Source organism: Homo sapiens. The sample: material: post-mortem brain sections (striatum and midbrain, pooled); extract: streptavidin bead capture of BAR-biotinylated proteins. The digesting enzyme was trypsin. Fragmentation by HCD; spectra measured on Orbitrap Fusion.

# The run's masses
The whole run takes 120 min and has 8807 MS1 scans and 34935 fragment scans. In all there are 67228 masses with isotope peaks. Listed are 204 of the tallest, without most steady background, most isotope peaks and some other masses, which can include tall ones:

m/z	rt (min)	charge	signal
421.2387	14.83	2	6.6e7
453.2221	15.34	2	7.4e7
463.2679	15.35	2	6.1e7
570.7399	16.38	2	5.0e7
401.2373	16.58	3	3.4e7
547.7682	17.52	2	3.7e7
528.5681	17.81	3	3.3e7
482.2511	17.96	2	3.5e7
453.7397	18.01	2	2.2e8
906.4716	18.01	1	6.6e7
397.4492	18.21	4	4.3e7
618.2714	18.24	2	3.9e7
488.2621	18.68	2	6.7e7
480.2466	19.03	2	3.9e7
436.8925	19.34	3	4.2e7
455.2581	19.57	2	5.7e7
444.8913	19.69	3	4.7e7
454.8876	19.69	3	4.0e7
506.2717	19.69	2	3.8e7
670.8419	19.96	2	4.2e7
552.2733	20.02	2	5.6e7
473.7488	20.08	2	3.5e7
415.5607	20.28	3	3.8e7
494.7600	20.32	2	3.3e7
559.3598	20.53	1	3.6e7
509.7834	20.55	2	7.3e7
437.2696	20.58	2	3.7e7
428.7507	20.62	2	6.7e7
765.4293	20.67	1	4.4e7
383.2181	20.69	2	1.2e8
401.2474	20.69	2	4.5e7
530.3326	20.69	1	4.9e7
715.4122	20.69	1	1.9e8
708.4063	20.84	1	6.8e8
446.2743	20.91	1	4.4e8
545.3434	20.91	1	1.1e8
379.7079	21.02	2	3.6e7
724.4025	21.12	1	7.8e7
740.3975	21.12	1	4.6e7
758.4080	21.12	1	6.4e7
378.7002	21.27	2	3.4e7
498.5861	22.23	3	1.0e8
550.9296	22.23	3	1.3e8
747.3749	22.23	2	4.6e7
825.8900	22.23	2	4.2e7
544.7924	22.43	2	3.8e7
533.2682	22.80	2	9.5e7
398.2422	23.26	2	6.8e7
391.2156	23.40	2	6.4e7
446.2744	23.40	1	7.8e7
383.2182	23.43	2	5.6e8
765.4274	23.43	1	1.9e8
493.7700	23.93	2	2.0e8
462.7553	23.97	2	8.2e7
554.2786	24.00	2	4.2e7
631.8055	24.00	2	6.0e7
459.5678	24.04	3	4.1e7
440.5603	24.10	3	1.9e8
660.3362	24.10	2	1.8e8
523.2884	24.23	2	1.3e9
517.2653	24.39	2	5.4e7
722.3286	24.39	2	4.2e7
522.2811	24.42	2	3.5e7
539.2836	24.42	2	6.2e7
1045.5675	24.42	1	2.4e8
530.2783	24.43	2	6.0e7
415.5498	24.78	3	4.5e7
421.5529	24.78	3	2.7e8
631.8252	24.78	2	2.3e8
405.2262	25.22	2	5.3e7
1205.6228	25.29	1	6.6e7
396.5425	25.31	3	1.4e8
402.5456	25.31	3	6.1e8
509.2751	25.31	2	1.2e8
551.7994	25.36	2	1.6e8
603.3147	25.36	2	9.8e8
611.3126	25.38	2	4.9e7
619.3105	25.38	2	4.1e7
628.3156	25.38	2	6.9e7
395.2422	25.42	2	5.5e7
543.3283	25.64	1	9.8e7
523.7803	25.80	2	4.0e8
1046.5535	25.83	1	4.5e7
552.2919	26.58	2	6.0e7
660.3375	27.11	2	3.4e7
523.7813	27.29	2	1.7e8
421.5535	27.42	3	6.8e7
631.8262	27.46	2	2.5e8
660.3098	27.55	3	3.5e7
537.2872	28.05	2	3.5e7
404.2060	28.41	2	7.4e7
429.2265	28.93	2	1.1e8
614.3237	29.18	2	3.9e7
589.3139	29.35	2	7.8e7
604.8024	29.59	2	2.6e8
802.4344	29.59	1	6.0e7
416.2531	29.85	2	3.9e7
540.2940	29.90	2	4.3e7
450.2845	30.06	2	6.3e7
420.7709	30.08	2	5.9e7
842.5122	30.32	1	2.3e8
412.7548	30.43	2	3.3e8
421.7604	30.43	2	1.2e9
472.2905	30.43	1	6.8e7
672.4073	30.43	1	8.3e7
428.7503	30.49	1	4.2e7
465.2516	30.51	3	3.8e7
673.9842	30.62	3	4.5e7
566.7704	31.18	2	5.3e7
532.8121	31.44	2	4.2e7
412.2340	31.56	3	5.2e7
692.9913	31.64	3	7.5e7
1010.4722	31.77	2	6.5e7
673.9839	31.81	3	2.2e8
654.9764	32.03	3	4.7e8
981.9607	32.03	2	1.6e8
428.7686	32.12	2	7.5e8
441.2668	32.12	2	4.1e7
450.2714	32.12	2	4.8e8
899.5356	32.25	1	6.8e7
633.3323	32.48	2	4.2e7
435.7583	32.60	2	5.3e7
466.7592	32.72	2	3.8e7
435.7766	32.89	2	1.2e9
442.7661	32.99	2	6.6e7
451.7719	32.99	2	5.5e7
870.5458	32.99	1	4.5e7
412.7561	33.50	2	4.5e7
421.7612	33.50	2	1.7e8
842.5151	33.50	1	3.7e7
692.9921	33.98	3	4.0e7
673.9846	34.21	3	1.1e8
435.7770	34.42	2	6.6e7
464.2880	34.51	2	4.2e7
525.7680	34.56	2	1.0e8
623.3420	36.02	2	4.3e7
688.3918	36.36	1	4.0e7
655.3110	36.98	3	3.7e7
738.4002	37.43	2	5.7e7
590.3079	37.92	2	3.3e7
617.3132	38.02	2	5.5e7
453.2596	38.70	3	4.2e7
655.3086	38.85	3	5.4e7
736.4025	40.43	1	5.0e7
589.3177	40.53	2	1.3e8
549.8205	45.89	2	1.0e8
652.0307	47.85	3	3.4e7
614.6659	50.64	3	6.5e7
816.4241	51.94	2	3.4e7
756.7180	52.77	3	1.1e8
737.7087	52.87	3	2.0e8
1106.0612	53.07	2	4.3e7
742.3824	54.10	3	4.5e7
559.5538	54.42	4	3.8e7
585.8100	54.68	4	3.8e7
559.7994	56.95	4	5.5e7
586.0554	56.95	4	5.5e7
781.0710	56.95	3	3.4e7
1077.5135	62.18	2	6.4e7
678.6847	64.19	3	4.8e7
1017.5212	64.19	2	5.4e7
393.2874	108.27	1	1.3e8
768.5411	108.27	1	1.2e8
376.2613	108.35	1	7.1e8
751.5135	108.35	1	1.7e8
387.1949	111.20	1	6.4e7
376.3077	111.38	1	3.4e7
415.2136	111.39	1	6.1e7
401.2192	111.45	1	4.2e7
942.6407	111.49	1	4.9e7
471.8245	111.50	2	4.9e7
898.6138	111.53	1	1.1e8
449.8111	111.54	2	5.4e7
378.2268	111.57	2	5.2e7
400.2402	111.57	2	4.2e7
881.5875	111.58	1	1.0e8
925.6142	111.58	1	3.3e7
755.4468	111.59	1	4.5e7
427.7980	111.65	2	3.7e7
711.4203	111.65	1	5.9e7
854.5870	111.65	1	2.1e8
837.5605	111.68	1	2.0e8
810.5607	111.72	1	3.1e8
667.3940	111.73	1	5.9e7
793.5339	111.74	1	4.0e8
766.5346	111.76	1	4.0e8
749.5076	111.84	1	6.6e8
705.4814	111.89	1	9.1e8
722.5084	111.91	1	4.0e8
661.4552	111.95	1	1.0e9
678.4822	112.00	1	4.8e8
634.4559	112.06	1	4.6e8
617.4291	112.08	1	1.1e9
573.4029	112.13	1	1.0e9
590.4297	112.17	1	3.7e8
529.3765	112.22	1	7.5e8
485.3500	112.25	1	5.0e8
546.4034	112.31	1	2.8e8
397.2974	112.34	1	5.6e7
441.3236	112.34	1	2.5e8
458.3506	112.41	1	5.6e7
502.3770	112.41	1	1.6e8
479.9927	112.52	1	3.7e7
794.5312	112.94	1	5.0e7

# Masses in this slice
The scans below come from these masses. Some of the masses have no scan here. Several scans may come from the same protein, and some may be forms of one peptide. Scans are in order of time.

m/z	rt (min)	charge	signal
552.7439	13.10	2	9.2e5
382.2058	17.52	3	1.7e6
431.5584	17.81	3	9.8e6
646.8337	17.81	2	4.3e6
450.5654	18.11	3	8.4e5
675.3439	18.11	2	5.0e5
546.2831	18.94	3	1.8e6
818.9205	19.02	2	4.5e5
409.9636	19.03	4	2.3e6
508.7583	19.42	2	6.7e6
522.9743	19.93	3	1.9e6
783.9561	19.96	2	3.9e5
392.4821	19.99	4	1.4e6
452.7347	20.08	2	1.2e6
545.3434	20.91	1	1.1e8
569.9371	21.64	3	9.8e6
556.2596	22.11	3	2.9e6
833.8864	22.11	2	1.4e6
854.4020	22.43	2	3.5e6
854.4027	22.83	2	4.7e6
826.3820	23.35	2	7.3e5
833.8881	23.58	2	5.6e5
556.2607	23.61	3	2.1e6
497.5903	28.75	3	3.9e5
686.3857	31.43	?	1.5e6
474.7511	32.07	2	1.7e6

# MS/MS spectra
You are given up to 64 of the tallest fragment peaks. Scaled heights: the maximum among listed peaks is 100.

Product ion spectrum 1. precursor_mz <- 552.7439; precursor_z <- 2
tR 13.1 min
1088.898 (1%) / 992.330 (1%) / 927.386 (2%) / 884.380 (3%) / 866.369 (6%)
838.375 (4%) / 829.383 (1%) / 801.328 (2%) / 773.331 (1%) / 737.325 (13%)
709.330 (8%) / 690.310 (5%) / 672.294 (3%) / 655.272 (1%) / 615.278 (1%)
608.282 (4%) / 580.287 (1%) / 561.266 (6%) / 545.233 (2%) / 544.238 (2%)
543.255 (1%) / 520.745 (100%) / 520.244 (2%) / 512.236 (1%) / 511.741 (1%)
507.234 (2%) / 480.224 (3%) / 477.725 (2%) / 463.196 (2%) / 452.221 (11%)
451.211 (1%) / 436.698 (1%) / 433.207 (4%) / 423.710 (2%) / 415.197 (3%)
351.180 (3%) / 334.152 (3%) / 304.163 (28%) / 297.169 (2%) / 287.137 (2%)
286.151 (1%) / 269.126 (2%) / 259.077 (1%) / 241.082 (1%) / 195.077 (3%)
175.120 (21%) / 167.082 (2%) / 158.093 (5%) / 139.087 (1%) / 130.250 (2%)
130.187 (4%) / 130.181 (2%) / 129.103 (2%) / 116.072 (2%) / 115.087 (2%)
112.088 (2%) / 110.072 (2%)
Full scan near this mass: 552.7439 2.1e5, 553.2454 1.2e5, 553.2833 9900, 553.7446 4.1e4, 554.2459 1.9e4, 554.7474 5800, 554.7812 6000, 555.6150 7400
Peak identities:
175.120,y1
304.163,y2
433.207,y3
561.266,y4
690.310,y5
423.710,y6^2+
259.077,b2
801.328,b6
158.093,y1-NH3
286.151,y2-H2O
287.137,y2-NH3
415.197,y3-H2O
543.255,y4-H2O
544.238,y4-NH3
672.294,y5-H2O
829.383,y6-NH3
195.077,b2-CH4SO
351.180,b3-CH4SO
480.224,b4-CH4SO
608.282,b5-CH4SO
737.325,b6-CH4SO
866.369,b7-CH4SO
773.331,a6
520.745,precursor-CH4SO^2+
112.088,immonium R-NH3
Candidate peptides:
1. (-17.03)-QM(+15.99)REQEER 99%

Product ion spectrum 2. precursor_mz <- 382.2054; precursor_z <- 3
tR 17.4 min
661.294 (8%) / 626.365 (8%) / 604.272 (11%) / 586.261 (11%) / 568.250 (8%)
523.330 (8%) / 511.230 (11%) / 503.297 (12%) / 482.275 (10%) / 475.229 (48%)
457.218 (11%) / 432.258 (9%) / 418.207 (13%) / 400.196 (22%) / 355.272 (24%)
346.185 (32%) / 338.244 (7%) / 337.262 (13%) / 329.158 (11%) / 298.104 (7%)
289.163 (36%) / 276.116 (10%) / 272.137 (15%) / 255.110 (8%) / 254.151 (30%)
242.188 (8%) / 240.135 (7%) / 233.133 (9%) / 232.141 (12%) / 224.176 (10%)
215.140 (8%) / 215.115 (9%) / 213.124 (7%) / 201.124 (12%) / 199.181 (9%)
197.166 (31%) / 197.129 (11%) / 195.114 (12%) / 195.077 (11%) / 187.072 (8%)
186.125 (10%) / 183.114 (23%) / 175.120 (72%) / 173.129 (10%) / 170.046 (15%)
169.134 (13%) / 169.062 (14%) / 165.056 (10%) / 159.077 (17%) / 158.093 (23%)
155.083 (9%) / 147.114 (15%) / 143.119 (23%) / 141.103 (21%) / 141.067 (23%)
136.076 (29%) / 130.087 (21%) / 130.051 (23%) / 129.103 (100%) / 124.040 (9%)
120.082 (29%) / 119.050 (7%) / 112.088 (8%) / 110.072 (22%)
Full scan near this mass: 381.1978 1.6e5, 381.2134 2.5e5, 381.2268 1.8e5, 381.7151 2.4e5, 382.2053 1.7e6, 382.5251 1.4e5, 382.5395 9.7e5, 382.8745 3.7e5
Peak identities:
175.120,y1
289.163,y2
475.229,y3
604.272,y4
661.294,y5
242.188,b2
355.272,b3
158.093,y1-NH3
272.137,y2-NH3
457.218,y3-H2O
586.261,y4-H2O
224.176,b2-H2O
337.262,b3-H2O
338.244,b3-NH3
169.134,b3-H2O^2+
523.330,b5-H2O
112.088,immonium R-NH3
Candidate peptides:
1. KLLEGEE(+57.02)NR 50%
2. KLLEGE(+57.02)ENR 25%

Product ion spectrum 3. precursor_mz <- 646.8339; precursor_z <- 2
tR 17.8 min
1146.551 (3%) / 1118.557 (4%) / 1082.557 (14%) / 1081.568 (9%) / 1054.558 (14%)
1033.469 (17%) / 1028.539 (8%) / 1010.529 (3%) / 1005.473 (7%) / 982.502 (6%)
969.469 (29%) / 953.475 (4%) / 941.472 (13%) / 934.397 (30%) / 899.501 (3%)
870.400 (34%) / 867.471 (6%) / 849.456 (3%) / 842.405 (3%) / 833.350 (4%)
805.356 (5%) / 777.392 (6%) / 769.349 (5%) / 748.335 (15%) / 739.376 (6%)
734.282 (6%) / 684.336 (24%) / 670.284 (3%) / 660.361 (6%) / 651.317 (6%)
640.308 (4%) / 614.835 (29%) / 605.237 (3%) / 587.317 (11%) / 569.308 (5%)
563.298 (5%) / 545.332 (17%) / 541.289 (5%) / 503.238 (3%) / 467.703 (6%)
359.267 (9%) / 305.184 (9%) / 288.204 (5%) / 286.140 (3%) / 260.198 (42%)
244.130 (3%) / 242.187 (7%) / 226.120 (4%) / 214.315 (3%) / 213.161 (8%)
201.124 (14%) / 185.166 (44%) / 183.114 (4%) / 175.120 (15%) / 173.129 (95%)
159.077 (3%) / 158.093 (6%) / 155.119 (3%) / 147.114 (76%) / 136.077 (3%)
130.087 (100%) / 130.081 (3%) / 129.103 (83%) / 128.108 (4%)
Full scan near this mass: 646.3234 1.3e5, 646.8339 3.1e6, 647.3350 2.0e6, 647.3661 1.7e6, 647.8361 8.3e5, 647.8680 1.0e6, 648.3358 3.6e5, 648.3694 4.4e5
Peak identities:
147.114,y1
260.198,y2
359.267,y3
545.332,y5
660.361,y6
201.124,b2
748.335,b6
805.356,b7
934.397,b8
467.703,b8^2+
1033.469,b9
1146.551,b10
129.103,y1-H2O
130.087,y1-NH3
242.187,y2-H2O
899.501,y8-CH4SO
1028.539,y9-CH4SO
183.114,b2-H2O
569.308,b5-CH4SO
684.336,b6-CH4SO
870.400,b8-CH4SO
969.469,b9-CH4SO
1082.557,b10-CH4SO
173.129,a2
1005.473,a9
1118.557,a10
614.835,precursor-CH4SO^2+
286.140,internal GEV
Candidate peptides:
1. TVEM(+15.99)RDGEVIK 99%
Further peaks fit a co-eluting peptide: VIVDKYRDGTK, 2+, precursor 647.37. Ions: b2 213.161, y3 305.184, y6 739.376, y7 867.471, y8 982.502, y9 1081.568

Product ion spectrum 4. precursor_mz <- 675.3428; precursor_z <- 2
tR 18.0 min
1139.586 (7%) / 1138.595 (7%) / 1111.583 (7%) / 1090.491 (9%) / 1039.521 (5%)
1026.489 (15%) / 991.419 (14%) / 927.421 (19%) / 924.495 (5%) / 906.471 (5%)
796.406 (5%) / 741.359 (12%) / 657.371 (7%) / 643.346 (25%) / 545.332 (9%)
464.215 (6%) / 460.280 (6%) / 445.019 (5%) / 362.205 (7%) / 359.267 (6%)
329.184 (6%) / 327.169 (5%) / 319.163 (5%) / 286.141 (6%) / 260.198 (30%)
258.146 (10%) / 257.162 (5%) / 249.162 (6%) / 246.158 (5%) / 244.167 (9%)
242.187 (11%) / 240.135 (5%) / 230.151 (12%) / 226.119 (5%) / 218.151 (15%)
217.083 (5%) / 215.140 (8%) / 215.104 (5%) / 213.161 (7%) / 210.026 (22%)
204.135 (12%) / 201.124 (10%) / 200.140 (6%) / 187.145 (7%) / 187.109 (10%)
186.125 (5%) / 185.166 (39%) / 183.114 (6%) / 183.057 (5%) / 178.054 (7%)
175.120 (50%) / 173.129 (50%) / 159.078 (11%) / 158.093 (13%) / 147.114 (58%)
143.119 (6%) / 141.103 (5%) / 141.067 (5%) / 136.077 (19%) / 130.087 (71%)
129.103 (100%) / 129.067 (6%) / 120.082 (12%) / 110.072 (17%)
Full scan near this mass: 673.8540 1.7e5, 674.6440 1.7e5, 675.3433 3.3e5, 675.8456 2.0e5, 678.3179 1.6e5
Against scan 3, this peptide measures about 57.02 Da heavier. Recurring here: scan 3's y1, y2, y3 and y5. Moved by the same mass: that scan's b2 to 258.146, b8 to 991.419, b9 to 1090.491.
Peak identities:
147.114,y1
260.198,y2
359.267,y3
545.332,y5
159.078,b1
258.146,b2
991.419,b8
1090.491,b9
129.103,y1-H2O
130.087,y1-NH3
242.187,y2-H2O
240.135,b2-H2O
741.359,b6-CH4SO
927.421,b8-CH4SO
1026.489,b9-CH4SO
230.151,a2
643.346,precursor-CH4SO^2+
286.141,internal GEV
Candidate peptides:
1. (+57.02)-TVEM(+15.99)RDGEVIK 85%

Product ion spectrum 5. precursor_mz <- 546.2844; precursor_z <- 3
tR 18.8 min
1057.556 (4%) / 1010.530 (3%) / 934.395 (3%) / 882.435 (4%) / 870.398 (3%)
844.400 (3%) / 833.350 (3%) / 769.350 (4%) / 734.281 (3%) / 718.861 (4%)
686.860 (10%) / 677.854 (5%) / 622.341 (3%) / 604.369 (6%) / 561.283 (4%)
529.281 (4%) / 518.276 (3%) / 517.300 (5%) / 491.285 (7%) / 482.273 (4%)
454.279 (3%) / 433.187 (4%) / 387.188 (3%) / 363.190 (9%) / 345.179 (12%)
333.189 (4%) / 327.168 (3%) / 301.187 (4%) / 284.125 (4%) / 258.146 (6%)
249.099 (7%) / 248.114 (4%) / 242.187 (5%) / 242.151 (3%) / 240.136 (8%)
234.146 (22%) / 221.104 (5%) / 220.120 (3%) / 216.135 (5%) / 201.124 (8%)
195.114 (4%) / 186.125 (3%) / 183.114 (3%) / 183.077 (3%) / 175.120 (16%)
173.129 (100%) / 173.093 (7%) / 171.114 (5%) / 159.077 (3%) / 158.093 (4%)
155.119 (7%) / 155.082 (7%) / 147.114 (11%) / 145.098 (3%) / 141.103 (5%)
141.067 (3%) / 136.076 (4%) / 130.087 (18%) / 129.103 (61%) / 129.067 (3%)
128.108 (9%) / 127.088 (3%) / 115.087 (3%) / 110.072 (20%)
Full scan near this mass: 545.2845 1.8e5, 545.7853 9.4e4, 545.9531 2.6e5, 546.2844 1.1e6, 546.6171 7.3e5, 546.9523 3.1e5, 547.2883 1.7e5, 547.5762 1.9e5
Relative to scan 3, the neutral mass is about 344.18 Da heavier. Shared peaks include scan 3's b2, b8 and y1. Moved by the same mass: scan 3's y2 to 604.369 (y5 here).
Peak identities:
147.114,y1
234.146,y2
363.190,y3
491.285,y4
604.369,y5
718.861,y12^2+
201.124,b2
934.395,b8
129.103,y1-H2O
130.087,y1-NH3
216.135,y2-H2O
345.179,y3-H2O
173.093,y3-H2O^2+
686.860,y12-CH4SO^2+
183.114,b2-H2O
870.398,b8-CH4SO
173.129,a2
240.136,internal KE-H2O
242.187,internal IK
258.146,internal KE
433.187,internal EM(+15.99)R
Candidate peptides:
1. TVEM(+15.99)RDGEVIKESK 99%

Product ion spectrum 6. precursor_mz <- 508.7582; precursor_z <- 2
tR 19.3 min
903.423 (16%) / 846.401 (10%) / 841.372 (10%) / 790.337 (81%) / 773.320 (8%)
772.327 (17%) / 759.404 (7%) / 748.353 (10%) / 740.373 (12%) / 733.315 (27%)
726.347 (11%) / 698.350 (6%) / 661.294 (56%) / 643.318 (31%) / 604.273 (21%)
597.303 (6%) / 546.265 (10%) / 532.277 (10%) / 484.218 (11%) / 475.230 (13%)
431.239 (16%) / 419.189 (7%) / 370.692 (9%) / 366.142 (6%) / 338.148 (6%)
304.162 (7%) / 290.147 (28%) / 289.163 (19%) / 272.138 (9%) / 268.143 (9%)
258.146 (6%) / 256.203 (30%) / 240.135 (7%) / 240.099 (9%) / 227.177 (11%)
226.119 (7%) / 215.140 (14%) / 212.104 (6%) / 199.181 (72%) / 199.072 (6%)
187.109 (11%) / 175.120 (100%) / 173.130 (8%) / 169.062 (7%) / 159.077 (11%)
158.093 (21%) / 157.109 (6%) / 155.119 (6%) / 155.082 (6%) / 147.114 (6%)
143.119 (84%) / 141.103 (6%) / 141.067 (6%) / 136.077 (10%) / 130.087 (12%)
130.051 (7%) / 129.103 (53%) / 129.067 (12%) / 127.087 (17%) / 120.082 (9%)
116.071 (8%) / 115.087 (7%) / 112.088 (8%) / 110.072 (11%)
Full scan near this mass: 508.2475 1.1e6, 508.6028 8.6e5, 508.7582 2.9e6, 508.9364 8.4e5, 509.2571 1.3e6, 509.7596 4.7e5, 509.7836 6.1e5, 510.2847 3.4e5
Peak identities:
175.120,y1
289.163,y2
475.230,y3
604.273,y4
661.294,y5
790.337,y6
903.423,y7
227.177,b2
157.109,y1-H2O
158.093,y1-NH3
272.138,y2-NH3
772.327,y6-H2O
199.181,a2
112.088,immonium R-NH3
Candidate peptides:
1. LLEGEE(+57.02)NR 70%

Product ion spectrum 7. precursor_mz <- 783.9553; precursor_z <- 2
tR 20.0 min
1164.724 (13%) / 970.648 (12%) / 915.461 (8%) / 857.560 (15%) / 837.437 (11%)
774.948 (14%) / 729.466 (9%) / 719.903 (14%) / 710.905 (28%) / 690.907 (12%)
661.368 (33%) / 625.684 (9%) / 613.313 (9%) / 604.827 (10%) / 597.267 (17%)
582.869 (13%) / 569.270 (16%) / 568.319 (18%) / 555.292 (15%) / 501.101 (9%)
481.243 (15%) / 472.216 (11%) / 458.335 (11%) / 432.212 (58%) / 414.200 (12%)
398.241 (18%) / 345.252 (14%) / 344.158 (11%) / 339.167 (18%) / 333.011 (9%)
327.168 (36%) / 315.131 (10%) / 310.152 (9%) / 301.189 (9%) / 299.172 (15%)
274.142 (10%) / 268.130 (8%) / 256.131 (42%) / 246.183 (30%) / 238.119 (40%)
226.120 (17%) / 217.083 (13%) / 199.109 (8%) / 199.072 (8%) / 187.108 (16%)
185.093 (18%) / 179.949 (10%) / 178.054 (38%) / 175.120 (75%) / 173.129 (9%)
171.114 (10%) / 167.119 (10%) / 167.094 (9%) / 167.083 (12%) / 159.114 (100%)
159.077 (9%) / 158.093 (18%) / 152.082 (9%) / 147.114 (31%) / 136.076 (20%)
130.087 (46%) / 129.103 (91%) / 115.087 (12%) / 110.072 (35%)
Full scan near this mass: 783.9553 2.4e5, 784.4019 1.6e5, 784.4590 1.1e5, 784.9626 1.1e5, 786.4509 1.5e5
Peak identities:
147.114,y1
246.183,y2
345.252,y3
458.335,y4
729.466,y6
857.560,y7
970.648,y8
1164.724,y10
582.869,y10^2+
690.907,y12^2+
187.108,b2
274.142,b3
597.267,b6
555.292,b10^2+
661.368,b12^2+
710.905,b13^2+
129.103,y1-H2O
130.087,y1-NH3
256.131,b3-H2O
159.114,a2
569.270,a6
774.948,precursor-H2O^2+
110.072,immonium H
Candidate peptides:
1. SVSEGHLKRN(+0.98)IVVK 98%

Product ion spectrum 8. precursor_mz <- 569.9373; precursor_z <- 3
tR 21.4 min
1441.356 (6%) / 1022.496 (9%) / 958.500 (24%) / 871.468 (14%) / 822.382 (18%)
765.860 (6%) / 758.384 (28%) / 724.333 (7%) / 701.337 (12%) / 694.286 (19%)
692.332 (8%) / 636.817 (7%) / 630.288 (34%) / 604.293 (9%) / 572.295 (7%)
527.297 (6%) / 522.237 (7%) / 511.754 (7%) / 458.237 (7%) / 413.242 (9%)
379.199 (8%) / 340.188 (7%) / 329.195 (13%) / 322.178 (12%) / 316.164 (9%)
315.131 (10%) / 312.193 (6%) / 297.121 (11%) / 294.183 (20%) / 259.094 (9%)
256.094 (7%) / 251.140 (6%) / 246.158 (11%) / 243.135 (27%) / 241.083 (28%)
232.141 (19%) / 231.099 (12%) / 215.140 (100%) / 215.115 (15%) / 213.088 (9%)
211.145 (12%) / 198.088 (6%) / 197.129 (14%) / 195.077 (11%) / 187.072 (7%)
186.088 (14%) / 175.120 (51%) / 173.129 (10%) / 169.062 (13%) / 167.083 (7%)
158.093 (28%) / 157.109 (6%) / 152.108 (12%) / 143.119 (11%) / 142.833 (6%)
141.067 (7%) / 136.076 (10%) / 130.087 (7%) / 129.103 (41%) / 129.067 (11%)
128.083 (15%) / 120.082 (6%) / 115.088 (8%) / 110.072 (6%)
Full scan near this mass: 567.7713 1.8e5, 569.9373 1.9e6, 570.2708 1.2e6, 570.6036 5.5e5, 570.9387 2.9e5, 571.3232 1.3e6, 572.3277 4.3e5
Peak identities:
175.120,y1
246.158,y2
522.237,y4
694.286,y5
822.382,y6
1022.496,y8
511.754,y8^2+
604.293,y10^2+
243.135,b2
157.109,y1-H2O
158.093,y1-NH3
329.195,y3-CH4SO
458.237,y4-CH4SO
630.288,y5-CH4SO
758.384,y6-CH4SO
871.468,y7-CH4SO
958.500,y8-CH4SO
572.295,y10-CH4SO^2+
724.333,y12-H2O^2+
215.140,a2
297.121,internal EGQ-H2O
315.131,internal EGQ
Candidate peptides:
1. LEEEGQSLKD(+57.02)EM(+15.99)AR 70%

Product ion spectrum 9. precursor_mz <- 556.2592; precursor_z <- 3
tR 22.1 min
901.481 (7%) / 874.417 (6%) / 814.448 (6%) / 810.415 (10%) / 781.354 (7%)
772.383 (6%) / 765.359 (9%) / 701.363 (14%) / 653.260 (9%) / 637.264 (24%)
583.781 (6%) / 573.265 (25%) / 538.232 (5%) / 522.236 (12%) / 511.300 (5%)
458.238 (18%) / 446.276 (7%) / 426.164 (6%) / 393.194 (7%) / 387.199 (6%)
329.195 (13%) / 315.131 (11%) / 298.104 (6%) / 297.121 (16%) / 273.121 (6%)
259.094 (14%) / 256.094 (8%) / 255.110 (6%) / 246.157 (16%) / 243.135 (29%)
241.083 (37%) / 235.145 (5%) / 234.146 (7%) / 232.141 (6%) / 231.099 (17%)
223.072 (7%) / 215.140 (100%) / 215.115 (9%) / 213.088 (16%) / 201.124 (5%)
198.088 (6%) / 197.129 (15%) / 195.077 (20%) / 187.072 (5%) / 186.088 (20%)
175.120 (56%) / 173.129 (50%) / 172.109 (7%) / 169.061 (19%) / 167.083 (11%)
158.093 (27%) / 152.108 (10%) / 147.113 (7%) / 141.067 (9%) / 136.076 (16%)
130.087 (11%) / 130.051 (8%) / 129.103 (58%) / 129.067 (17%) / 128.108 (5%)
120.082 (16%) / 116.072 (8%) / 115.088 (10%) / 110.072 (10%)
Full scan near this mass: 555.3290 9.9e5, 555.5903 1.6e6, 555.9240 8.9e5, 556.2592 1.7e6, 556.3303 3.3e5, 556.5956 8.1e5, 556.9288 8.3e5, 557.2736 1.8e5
Peak identities:
175.120,y1
246.157,y2
538.232,y4
653.260,y5
781.354,y6
583.781,y10^2+
243.135,b2
158.093,y1-NH3
215.140,a2
255.110,internal GQS-H2O
273.121,internal GQS
297.121,internal EGQ-H2O
315.131,internal EGQ
Candidate peptides:
1. LEEEGQSLKDEM(+31.99)AR 85%

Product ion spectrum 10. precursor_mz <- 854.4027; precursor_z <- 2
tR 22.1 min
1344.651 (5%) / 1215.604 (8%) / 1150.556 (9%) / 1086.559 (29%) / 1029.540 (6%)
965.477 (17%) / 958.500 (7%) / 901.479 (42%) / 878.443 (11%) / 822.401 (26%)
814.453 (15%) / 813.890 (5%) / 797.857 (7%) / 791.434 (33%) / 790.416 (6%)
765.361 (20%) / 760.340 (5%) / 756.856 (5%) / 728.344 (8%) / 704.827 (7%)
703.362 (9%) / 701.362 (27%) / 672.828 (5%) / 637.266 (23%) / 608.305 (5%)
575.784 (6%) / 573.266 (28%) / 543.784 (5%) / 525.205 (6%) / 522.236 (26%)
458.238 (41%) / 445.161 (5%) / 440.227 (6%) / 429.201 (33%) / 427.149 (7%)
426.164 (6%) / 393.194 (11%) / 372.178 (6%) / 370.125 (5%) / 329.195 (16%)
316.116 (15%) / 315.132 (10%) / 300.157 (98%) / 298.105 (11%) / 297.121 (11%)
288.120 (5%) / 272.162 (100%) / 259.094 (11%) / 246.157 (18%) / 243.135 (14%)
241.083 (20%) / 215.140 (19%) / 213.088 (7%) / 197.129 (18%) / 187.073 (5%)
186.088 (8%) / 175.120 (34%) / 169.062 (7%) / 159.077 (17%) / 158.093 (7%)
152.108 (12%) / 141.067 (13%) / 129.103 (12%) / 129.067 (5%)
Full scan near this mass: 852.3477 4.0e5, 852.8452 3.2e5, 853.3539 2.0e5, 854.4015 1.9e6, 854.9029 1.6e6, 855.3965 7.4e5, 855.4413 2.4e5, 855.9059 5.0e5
Peak identities:
175.120,y1
246.157,y2
393.194,y3
522.236,y4
637.266,y5
765.361,y6
878.443,y7
965.477,y8
1150.556,y10
575.784,y10^2+
704.827,y12^2+
797.857,y13^2+
300.157,b2
429.201,b3
158.093,y1-NH3
329.195,y3-CH4SO
458.238,y4-CH4SO
573.266,y5-CH4SO
701.362,y6-CH4SO
901.479,y8-CH4SO
1029.540,y9-CH4SO
1086.559,y10-CH4SO
543.784,y10-CH4SO^2+
1215.604,y11-CH4SO
1344.651,y12-CH4SO
672.828,y12-CH4SO^2+
272.162,a2
822.401,precursor-CH4SO^2+
159.077,internal EG-CO
169.062,internal EG-H2O
186.088,internal GQ
187.073,internal EG
241.083,internal EE-H2O
259.094,internal EE
288.120,internal E(+57.02)E-CO
297.121,internal EGQ-H2O
298.105,internal E(+57.02)E-H2O
315.132,internal EGQ
316.116,internal E(+57.02)E
427.149,internal E(+57.02)EE-H2O
445.161,internal E(+57.02)EE
Candidate peptides:
1. LE(+57.02)EEGQSLKDEM(+15.99)AR 65%
2. (+57.02)-LEEEGQSLKDEM(+15.99)AR 5%

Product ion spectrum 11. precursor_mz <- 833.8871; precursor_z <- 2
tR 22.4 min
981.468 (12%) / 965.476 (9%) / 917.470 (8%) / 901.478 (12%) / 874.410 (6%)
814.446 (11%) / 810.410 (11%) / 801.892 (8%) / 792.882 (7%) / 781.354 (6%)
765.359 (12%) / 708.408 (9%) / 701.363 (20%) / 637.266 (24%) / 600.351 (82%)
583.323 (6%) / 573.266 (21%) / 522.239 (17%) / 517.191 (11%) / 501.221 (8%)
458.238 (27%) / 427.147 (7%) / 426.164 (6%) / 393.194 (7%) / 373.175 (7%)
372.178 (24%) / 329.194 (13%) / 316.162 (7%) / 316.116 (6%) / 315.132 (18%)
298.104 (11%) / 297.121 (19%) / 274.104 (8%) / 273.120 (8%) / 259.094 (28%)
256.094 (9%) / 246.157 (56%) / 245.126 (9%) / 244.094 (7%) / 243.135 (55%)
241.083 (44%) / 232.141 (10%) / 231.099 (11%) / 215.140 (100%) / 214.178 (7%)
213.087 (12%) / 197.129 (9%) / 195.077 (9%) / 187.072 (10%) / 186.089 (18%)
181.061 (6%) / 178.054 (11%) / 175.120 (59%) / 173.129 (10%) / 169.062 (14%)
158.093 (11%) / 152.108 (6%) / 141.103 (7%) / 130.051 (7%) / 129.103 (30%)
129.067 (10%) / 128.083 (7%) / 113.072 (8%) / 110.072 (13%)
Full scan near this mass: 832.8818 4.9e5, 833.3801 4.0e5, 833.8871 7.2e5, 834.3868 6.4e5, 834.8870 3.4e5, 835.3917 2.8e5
The same neutral mass as scan 9, at another charge and at about the same time. The peaks in common include that scan's b2, y1, y2 and y6.
Peak identities:
175.120,y1
246.157,y2
781.354,y6
981.468,y8
243.135,b2
372.178,b3
501.221,b4
158.093,y1-NH3
215.140,a2
273.120,internal GQS
297.121,internal EGQ-H2O
298.104,internal EEG-H2O
315.132,internal EGQ
316.116,internal EEG
373.175,internal KDE
Candidate peptides:
1. LEEEGQSLKDEM(+31.99)AR 80%

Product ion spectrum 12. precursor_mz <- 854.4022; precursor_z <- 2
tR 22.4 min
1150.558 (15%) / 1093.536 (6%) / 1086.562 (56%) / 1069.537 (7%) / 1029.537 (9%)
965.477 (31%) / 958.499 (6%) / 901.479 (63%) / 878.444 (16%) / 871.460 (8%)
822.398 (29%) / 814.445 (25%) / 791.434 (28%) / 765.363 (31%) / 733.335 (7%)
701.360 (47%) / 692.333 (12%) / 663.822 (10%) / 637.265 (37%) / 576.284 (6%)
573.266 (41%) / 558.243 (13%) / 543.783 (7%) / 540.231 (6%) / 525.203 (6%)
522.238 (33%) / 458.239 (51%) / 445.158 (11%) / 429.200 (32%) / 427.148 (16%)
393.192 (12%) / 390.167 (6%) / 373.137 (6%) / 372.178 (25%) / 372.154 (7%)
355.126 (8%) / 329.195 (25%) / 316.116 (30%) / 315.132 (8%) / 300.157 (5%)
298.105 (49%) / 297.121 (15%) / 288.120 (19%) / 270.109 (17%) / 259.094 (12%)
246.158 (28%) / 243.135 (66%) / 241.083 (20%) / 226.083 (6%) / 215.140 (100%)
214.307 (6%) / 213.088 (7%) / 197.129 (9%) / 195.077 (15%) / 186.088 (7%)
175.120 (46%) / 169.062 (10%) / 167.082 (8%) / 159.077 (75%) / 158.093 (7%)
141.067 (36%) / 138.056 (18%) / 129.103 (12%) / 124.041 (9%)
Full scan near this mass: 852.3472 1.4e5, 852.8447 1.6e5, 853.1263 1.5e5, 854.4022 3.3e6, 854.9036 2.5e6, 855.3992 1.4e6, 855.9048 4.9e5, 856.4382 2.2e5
Peak identities:
175.120,y1
246.158,y2
393.192,y3
522.238,y4
637.265,y5
765.363,y6
878.444,y7
965.477,y8
1093.536,y9
1150.558,y10
733.335,y12^2+
243.135,b2
429.200,b3
558.243,b4
158.093,y1-NH3
329.195,y3-CH4SO
458.239,y4-CH4SO
573.266,y5-CH4SO
701.360,y6-CH4SO
814.445,y7-CH4SO
901.479,y8-CH4SO
1029.537,y9-CH4SO
1086.562,y10-CH4SO
540.231,b4-H2O
215.140,a2
822.398,precursor-CH4SO^2+
297.121,internal EGQ-H2O
315.132,internal EGQ
355.126,internal E(+57.02)EG-H2O
373.137,internal E(+57.02)EG
427.148,internal EE(+57.02)E-H2O
445.158,internal EE(+57.02)E
Candidate peptides:
1. LEE(+57.02)EGQSLKDEM(+15.99)AR 40%
2. LEEE(+57.02)GQSLKDEM(+15.99)AR 35%

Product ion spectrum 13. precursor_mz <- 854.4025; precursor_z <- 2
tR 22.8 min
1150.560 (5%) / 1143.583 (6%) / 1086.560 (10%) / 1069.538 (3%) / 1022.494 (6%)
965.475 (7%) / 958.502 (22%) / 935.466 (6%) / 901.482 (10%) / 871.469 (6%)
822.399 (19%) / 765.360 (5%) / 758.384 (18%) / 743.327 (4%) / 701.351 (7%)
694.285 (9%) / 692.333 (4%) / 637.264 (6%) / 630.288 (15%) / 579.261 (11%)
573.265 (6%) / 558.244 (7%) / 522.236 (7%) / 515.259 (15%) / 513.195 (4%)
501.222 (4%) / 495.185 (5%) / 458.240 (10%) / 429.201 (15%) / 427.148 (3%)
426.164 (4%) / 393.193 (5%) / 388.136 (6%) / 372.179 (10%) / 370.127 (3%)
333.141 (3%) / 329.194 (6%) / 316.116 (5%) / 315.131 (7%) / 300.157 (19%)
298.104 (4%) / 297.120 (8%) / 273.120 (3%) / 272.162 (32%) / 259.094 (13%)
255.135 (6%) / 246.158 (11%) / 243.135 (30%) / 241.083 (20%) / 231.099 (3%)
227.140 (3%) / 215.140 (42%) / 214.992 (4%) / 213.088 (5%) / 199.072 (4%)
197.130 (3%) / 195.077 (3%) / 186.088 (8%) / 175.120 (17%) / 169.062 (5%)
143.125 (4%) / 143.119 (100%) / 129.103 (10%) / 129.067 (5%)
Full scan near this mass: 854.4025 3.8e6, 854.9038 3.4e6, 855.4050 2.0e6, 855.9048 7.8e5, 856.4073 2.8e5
Peak identities:
175.120,y1
246.158,y2
393.193,y3
522.236,y4
637.264,y5
765.360,y6
965.475,y8
1150.560,y10
300.157,b2
429.201,b3
558.244,b4
743.327,b6
329.194,y3-CH4SO
458.240,y4-CH4SO
573.265,y5-CH4SO
901.482,y8-CH4SO
1086.560,y10-CH4SO
143.119,a1
272.162,a2
822.399,precursor-CH4SO^2+
273.120,internal GQS
297.120,internal EGQ-H2O
298.104,internal EEG-H2O
315.131,internal EGQ
316.116,internal EEG
370.127,internal EEE-H2O
388.136,internal EEE
Candidate peptides:
1. (+57.02)-LEEEGQSLKDEM(+15.99)AR 40%
2. LE(+57.02)EEGQSLKDEM(+15.99)AR 10%
3. LEE(+57.02)EGQSLKDEM(+15.99)AR 10%
4. LEEE(+57.02)GQSLKDEM(+15.99)AR 5%

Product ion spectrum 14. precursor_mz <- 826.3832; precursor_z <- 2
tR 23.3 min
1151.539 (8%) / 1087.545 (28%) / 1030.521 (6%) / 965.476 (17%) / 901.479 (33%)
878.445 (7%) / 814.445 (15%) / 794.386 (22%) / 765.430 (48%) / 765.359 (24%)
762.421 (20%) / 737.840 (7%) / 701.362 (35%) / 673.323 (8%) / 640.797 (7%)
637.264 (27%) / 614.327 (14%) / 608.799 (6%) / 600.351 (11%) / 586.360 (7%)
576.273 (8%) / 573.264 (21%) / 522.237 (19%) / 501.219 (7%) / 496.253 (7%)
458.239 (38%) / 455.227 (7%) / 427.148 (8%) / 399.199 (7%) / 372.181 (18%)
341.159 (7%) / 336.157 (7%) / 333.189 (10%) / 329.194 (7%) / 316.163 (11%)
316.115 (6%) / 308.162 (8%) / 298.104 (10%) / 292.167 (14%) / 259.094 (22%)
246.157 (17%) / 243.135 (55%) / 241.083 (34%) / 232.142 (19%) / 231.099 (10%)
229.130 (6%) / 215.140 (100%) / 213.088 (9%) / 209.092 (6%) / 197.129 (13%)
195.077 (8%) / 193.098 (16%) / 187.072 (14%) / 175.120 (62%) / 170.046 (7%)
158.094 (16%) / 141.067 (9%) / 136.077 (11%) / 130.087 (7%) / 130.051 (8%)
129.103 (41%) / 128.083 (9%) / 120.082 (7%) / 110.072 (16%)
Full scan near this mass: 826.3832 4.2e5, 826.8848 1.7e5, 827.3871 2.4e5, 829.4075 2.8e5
Compared with scan 9, this peptide measures about 15.00 Da lighter. Recurring here: scan 9's b2, y1 and y2. Moved by the same mass, divided by the ion's charge: scan 9's y10^2+ to 576.273.
Peak identities:
175.120,y1
246.157,y2
522.237,y4
637.264,y5
765.359,y6
878.445,y7
965.476,y8
1151.539,y10
576.273,y10^2+
640.797,y11^2+
243.135,b2
372.181,b3
501.219,b4
158.094,y1-NH3
229.130,y2-NH3
329.194,y3-CH4SO
458.239,y4-CH4SO
573.264,y5-CH4SO
701.362,y6-CH4SO
814.445,y7-CH4SO
901.479,y8-CH4SO
1030.521,y9-CH4SO
1087.545,y10-CH4SO
608.799,y11-CH4SO^2+
215.140,a2
794.386,precursor-CH4SO^2+
298.104,internal EEG-H2O
316.115,internal EEG
Candidate peptides:
1. LEEEGQ(+0.98)SLKDEM(+15.99)AR 98%

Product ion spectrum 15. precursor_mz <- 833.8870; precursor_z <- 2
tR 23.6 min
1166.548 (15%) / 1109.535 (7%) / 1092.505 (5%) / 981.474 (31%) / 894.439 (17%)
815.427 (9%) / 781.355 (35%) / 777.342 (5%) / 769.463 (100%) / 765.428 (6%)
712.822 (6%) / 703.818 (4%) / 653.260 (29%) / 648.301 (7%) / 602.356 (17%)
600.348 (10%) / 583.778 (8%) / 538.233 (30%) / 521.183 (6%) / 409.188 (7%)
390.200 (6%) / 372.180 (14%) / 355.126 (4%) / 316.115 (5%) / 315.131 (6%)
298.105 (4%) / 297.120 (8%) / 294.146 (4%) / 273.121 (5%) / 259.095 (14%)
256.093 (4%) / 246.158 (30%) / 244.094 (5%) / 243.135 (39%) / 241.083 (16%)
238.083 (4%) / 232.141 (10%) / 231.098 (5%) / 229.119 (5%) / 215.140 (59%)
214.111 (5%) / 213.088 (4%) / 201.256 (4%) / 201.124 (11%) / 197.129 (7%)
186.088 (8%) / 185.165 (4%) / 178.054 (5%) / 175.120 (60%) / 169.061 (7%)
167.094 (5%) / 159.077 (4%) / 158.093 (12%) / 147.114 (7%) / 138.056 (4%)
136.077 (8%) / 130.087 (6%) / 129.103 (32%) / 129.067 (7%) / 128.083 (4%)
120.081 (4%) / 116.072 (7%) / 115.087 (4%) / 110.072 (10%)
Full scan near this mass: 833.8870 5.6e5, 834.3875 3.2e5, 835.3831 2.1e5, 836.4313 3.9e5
The same neutral mass as scan 9, in a different charge state, but 2 min later. The peaks in common include scan 9's b2, y1, y2, y4, y5, y6 and y10^2+.
Peak identities:
175.120,y1
246.158,y2
409.188,y3
538.233,y4
653.260,y5
781.355,y6
894.439,y7
981.474,y8
1109.535,y9
1166.548,y10
583.778,y10^2+
648.301,y11^2+
712.822,y12^2+
777.342,y13^2+
243.135,b2
372.180,b3
158.093,y1-NH3
1092.505,y9-NH3
703.818,y12-H2O^2+
215.140,a2
186.088,internal GQ
201.124,internal SL
231.098,internal EE-CO
241.083,internal EE-H2O
259.095,internal EE
273.121,internal GQS
297.120,internal EGQ-H2O
298.105,internal EEG-H2O
315.131,internal EGQ
316.115,internal EEG
Candidate peptides:
1. LEEEGQSLKDEM(+31.99)AR 90%

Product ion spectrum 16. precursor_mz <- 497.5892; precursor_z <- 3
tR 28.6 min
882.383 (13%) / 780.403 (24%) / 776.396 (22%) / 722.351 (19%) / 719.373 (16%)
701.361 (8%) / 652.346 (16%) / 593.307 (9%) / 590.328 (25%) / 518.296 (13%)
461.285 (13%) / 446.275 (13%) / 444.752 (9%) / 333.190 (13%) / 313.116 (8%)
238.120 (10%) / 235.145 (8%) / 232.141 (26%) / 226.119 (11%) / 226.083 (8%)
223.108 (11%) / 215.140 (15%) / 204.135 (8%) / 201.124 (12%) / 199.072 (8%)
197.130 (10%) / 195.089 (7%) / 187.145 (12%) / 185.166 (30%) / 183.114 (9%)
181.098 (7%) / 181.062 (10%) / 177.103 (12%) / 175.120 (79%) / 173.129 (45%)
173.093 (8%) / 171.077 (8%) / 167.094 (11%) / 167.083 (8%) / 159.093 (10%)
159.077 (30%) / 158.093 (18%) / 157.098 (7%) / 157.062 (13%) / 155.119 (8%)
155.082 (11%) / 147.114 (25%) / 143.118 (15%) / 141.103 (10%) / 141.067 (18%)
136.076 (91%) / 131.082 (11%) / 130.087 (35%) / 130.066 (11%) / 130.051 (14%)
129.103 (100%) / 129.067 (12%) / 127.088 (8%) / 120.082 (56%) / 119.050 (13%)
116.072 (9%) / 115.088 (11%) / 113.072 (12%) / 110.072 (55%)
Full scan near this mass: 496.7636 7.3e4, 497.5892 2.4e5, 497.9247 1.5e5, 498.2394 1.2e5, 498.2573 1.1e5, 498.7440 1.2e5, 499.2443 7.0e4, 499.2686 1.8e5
Peak identities:
175.120,y1
232.141,y2
461.285,y4
590.328,y5
719.373,y6
159.077,b2
158.093,y1-NH3
701.361,y6-H2O
141.067,b2-H2O
131.082,a2
Candidate peptides:
1. ASLE(+57.02)NSLEETKGR 65%

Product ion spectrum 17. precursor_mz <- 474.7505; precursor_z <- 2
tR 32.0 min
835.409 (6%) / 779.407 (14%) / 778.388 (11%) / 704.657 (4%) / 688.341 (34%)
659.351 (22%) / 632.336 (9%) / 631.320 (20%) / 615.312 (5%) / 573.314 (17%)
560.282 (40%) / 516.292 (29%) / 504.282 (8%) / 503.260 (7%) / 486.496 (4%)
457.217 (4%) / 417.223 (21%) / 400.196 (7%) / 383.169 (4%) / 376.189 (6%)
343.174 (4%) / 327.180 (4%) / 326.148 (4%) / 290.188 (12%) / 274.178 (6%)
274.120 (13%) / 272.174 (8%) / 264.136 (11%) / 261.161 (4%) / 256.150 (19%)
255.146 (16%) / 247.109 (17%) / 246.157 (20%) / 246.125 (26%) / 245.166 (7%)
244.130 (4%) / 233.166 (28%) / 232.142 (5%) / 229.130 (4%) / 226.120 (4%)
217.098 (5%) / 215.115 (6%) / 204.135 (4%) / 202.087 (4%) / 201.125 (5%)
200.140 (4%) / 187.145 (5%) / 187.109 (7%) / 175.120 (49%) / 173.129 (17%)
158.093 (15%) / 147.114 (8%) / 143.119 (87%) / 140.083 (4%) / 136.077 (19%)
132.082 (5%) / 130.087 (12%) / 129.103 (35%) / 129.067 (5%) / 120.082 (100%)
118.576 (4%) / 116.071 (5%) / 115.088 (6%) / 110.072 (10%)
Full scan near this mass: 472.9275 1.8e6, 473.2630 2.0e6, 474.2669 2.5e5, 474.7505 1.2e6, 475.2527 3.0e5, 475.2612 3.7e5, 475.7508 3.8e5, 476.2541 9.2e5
Peak identities:
175.120,y1
417.223,y4
516.292,y5
688.341,y6
835.409,y7
261.161,b2
158.093,y1-NH3
343.174,y3-NH3
400.196,y4-NH3
233.166,a2
120.082,immonium F
Candidate peptides:
1. LFD(+57.02)VGGQR 35%

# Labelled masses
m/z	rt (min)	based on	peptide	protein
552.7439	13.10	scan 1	(-17.03)-QM(+15.99)REQEER	GFAP
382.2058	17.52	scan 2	KLLEGEE(+57.02)NR (only a guess)	GFAP, if the peptide is right
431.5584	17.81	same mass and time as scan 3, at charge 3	TVEM(+15.99)RDGEVIK	GFAP
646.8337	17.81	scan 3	TVEM(+15.99)RDGEVIK	GFAP
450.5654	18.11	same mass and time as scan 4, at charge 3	(+57.02)-TVEM(+15.99)RDGEVIK	GFAP
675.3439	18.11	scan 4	(+57.02)-TVEM(+15.99)RDGEVIK	GFAP
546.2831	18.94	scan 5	TVEM(+15.99)RDGEVIKESK	GFAP
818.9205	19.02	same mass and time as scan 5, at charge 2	TVEM(+15.99)RDGEVIKESK	GFAP
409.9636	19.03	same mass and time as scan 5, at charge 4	TVEM(+15.99)RDGEVIKESK	GFAP
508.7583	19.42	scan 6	LLEGEE(+57.02)NR (uncertain)	GFAP, if the peptide is right
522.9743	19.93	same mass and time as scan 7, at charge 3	SVSEGHLKRN(+0.98)IVVK	GFAP
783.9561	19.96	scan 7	SVSEGHLKRN(+0.98)IVVK	GFAP
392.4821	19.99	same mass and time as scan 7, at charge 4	SVSEGHLKRN(+0.98)IVVK	GFAP
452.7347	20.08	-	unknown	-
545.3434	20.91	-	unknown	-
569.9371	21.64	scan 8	LEEEGQSLKD(+57.02)EM(+15.99)AR (uncertain)	GFAP, if the peptide is right
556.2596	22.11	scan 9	LEEEGQSLKDEM(+31.99)AR	GFAP
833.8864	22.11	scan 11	LEEEGQSLKDEM(+31.99)AR (uncertain)	GFAP, if the peptide is right
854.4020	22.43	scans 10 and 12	LE(+57.02)EEGQSLKDEM(+15.99)AR (uncertain)	GFAP, if the peptide is right
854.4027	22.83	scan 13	(+57.02)-LEEEGQSLKDEM(+15.99)AR (only a guess)	GFAP, if the peptide is right
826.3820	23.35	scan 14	LEEEGQ(+0.98)SLKDEM(+15.99)AR	GFAP
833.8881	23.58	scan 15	LEEEGQSLKDEM(+31.99)AR	GFAP
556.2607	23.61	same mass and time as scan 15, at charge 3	LEEEGQSLKDEM(+31.99)AR	GFAP
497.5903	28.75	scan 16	ASLE(+57.02)NSLEETKGR (uncertain)	KRT14 (or a close relative), a contaminant, if the peptide is right
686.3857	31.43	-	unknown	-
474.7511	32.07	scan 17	LFD(+57.02)VGGQR (only a guess)	GNAO1, if the peptide is right

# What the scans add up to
- Scans 1, 3, 4, 5, 7, 9, 14 and 15: 5 peptides of Glial fibrillary acidic protein (GFAP, P14136). These scans cover residues 309-316, 331-344 and 398-425 of its 432 residues. Scans 2, 6, 8, 10, 11, 12 and 13 may belong here too.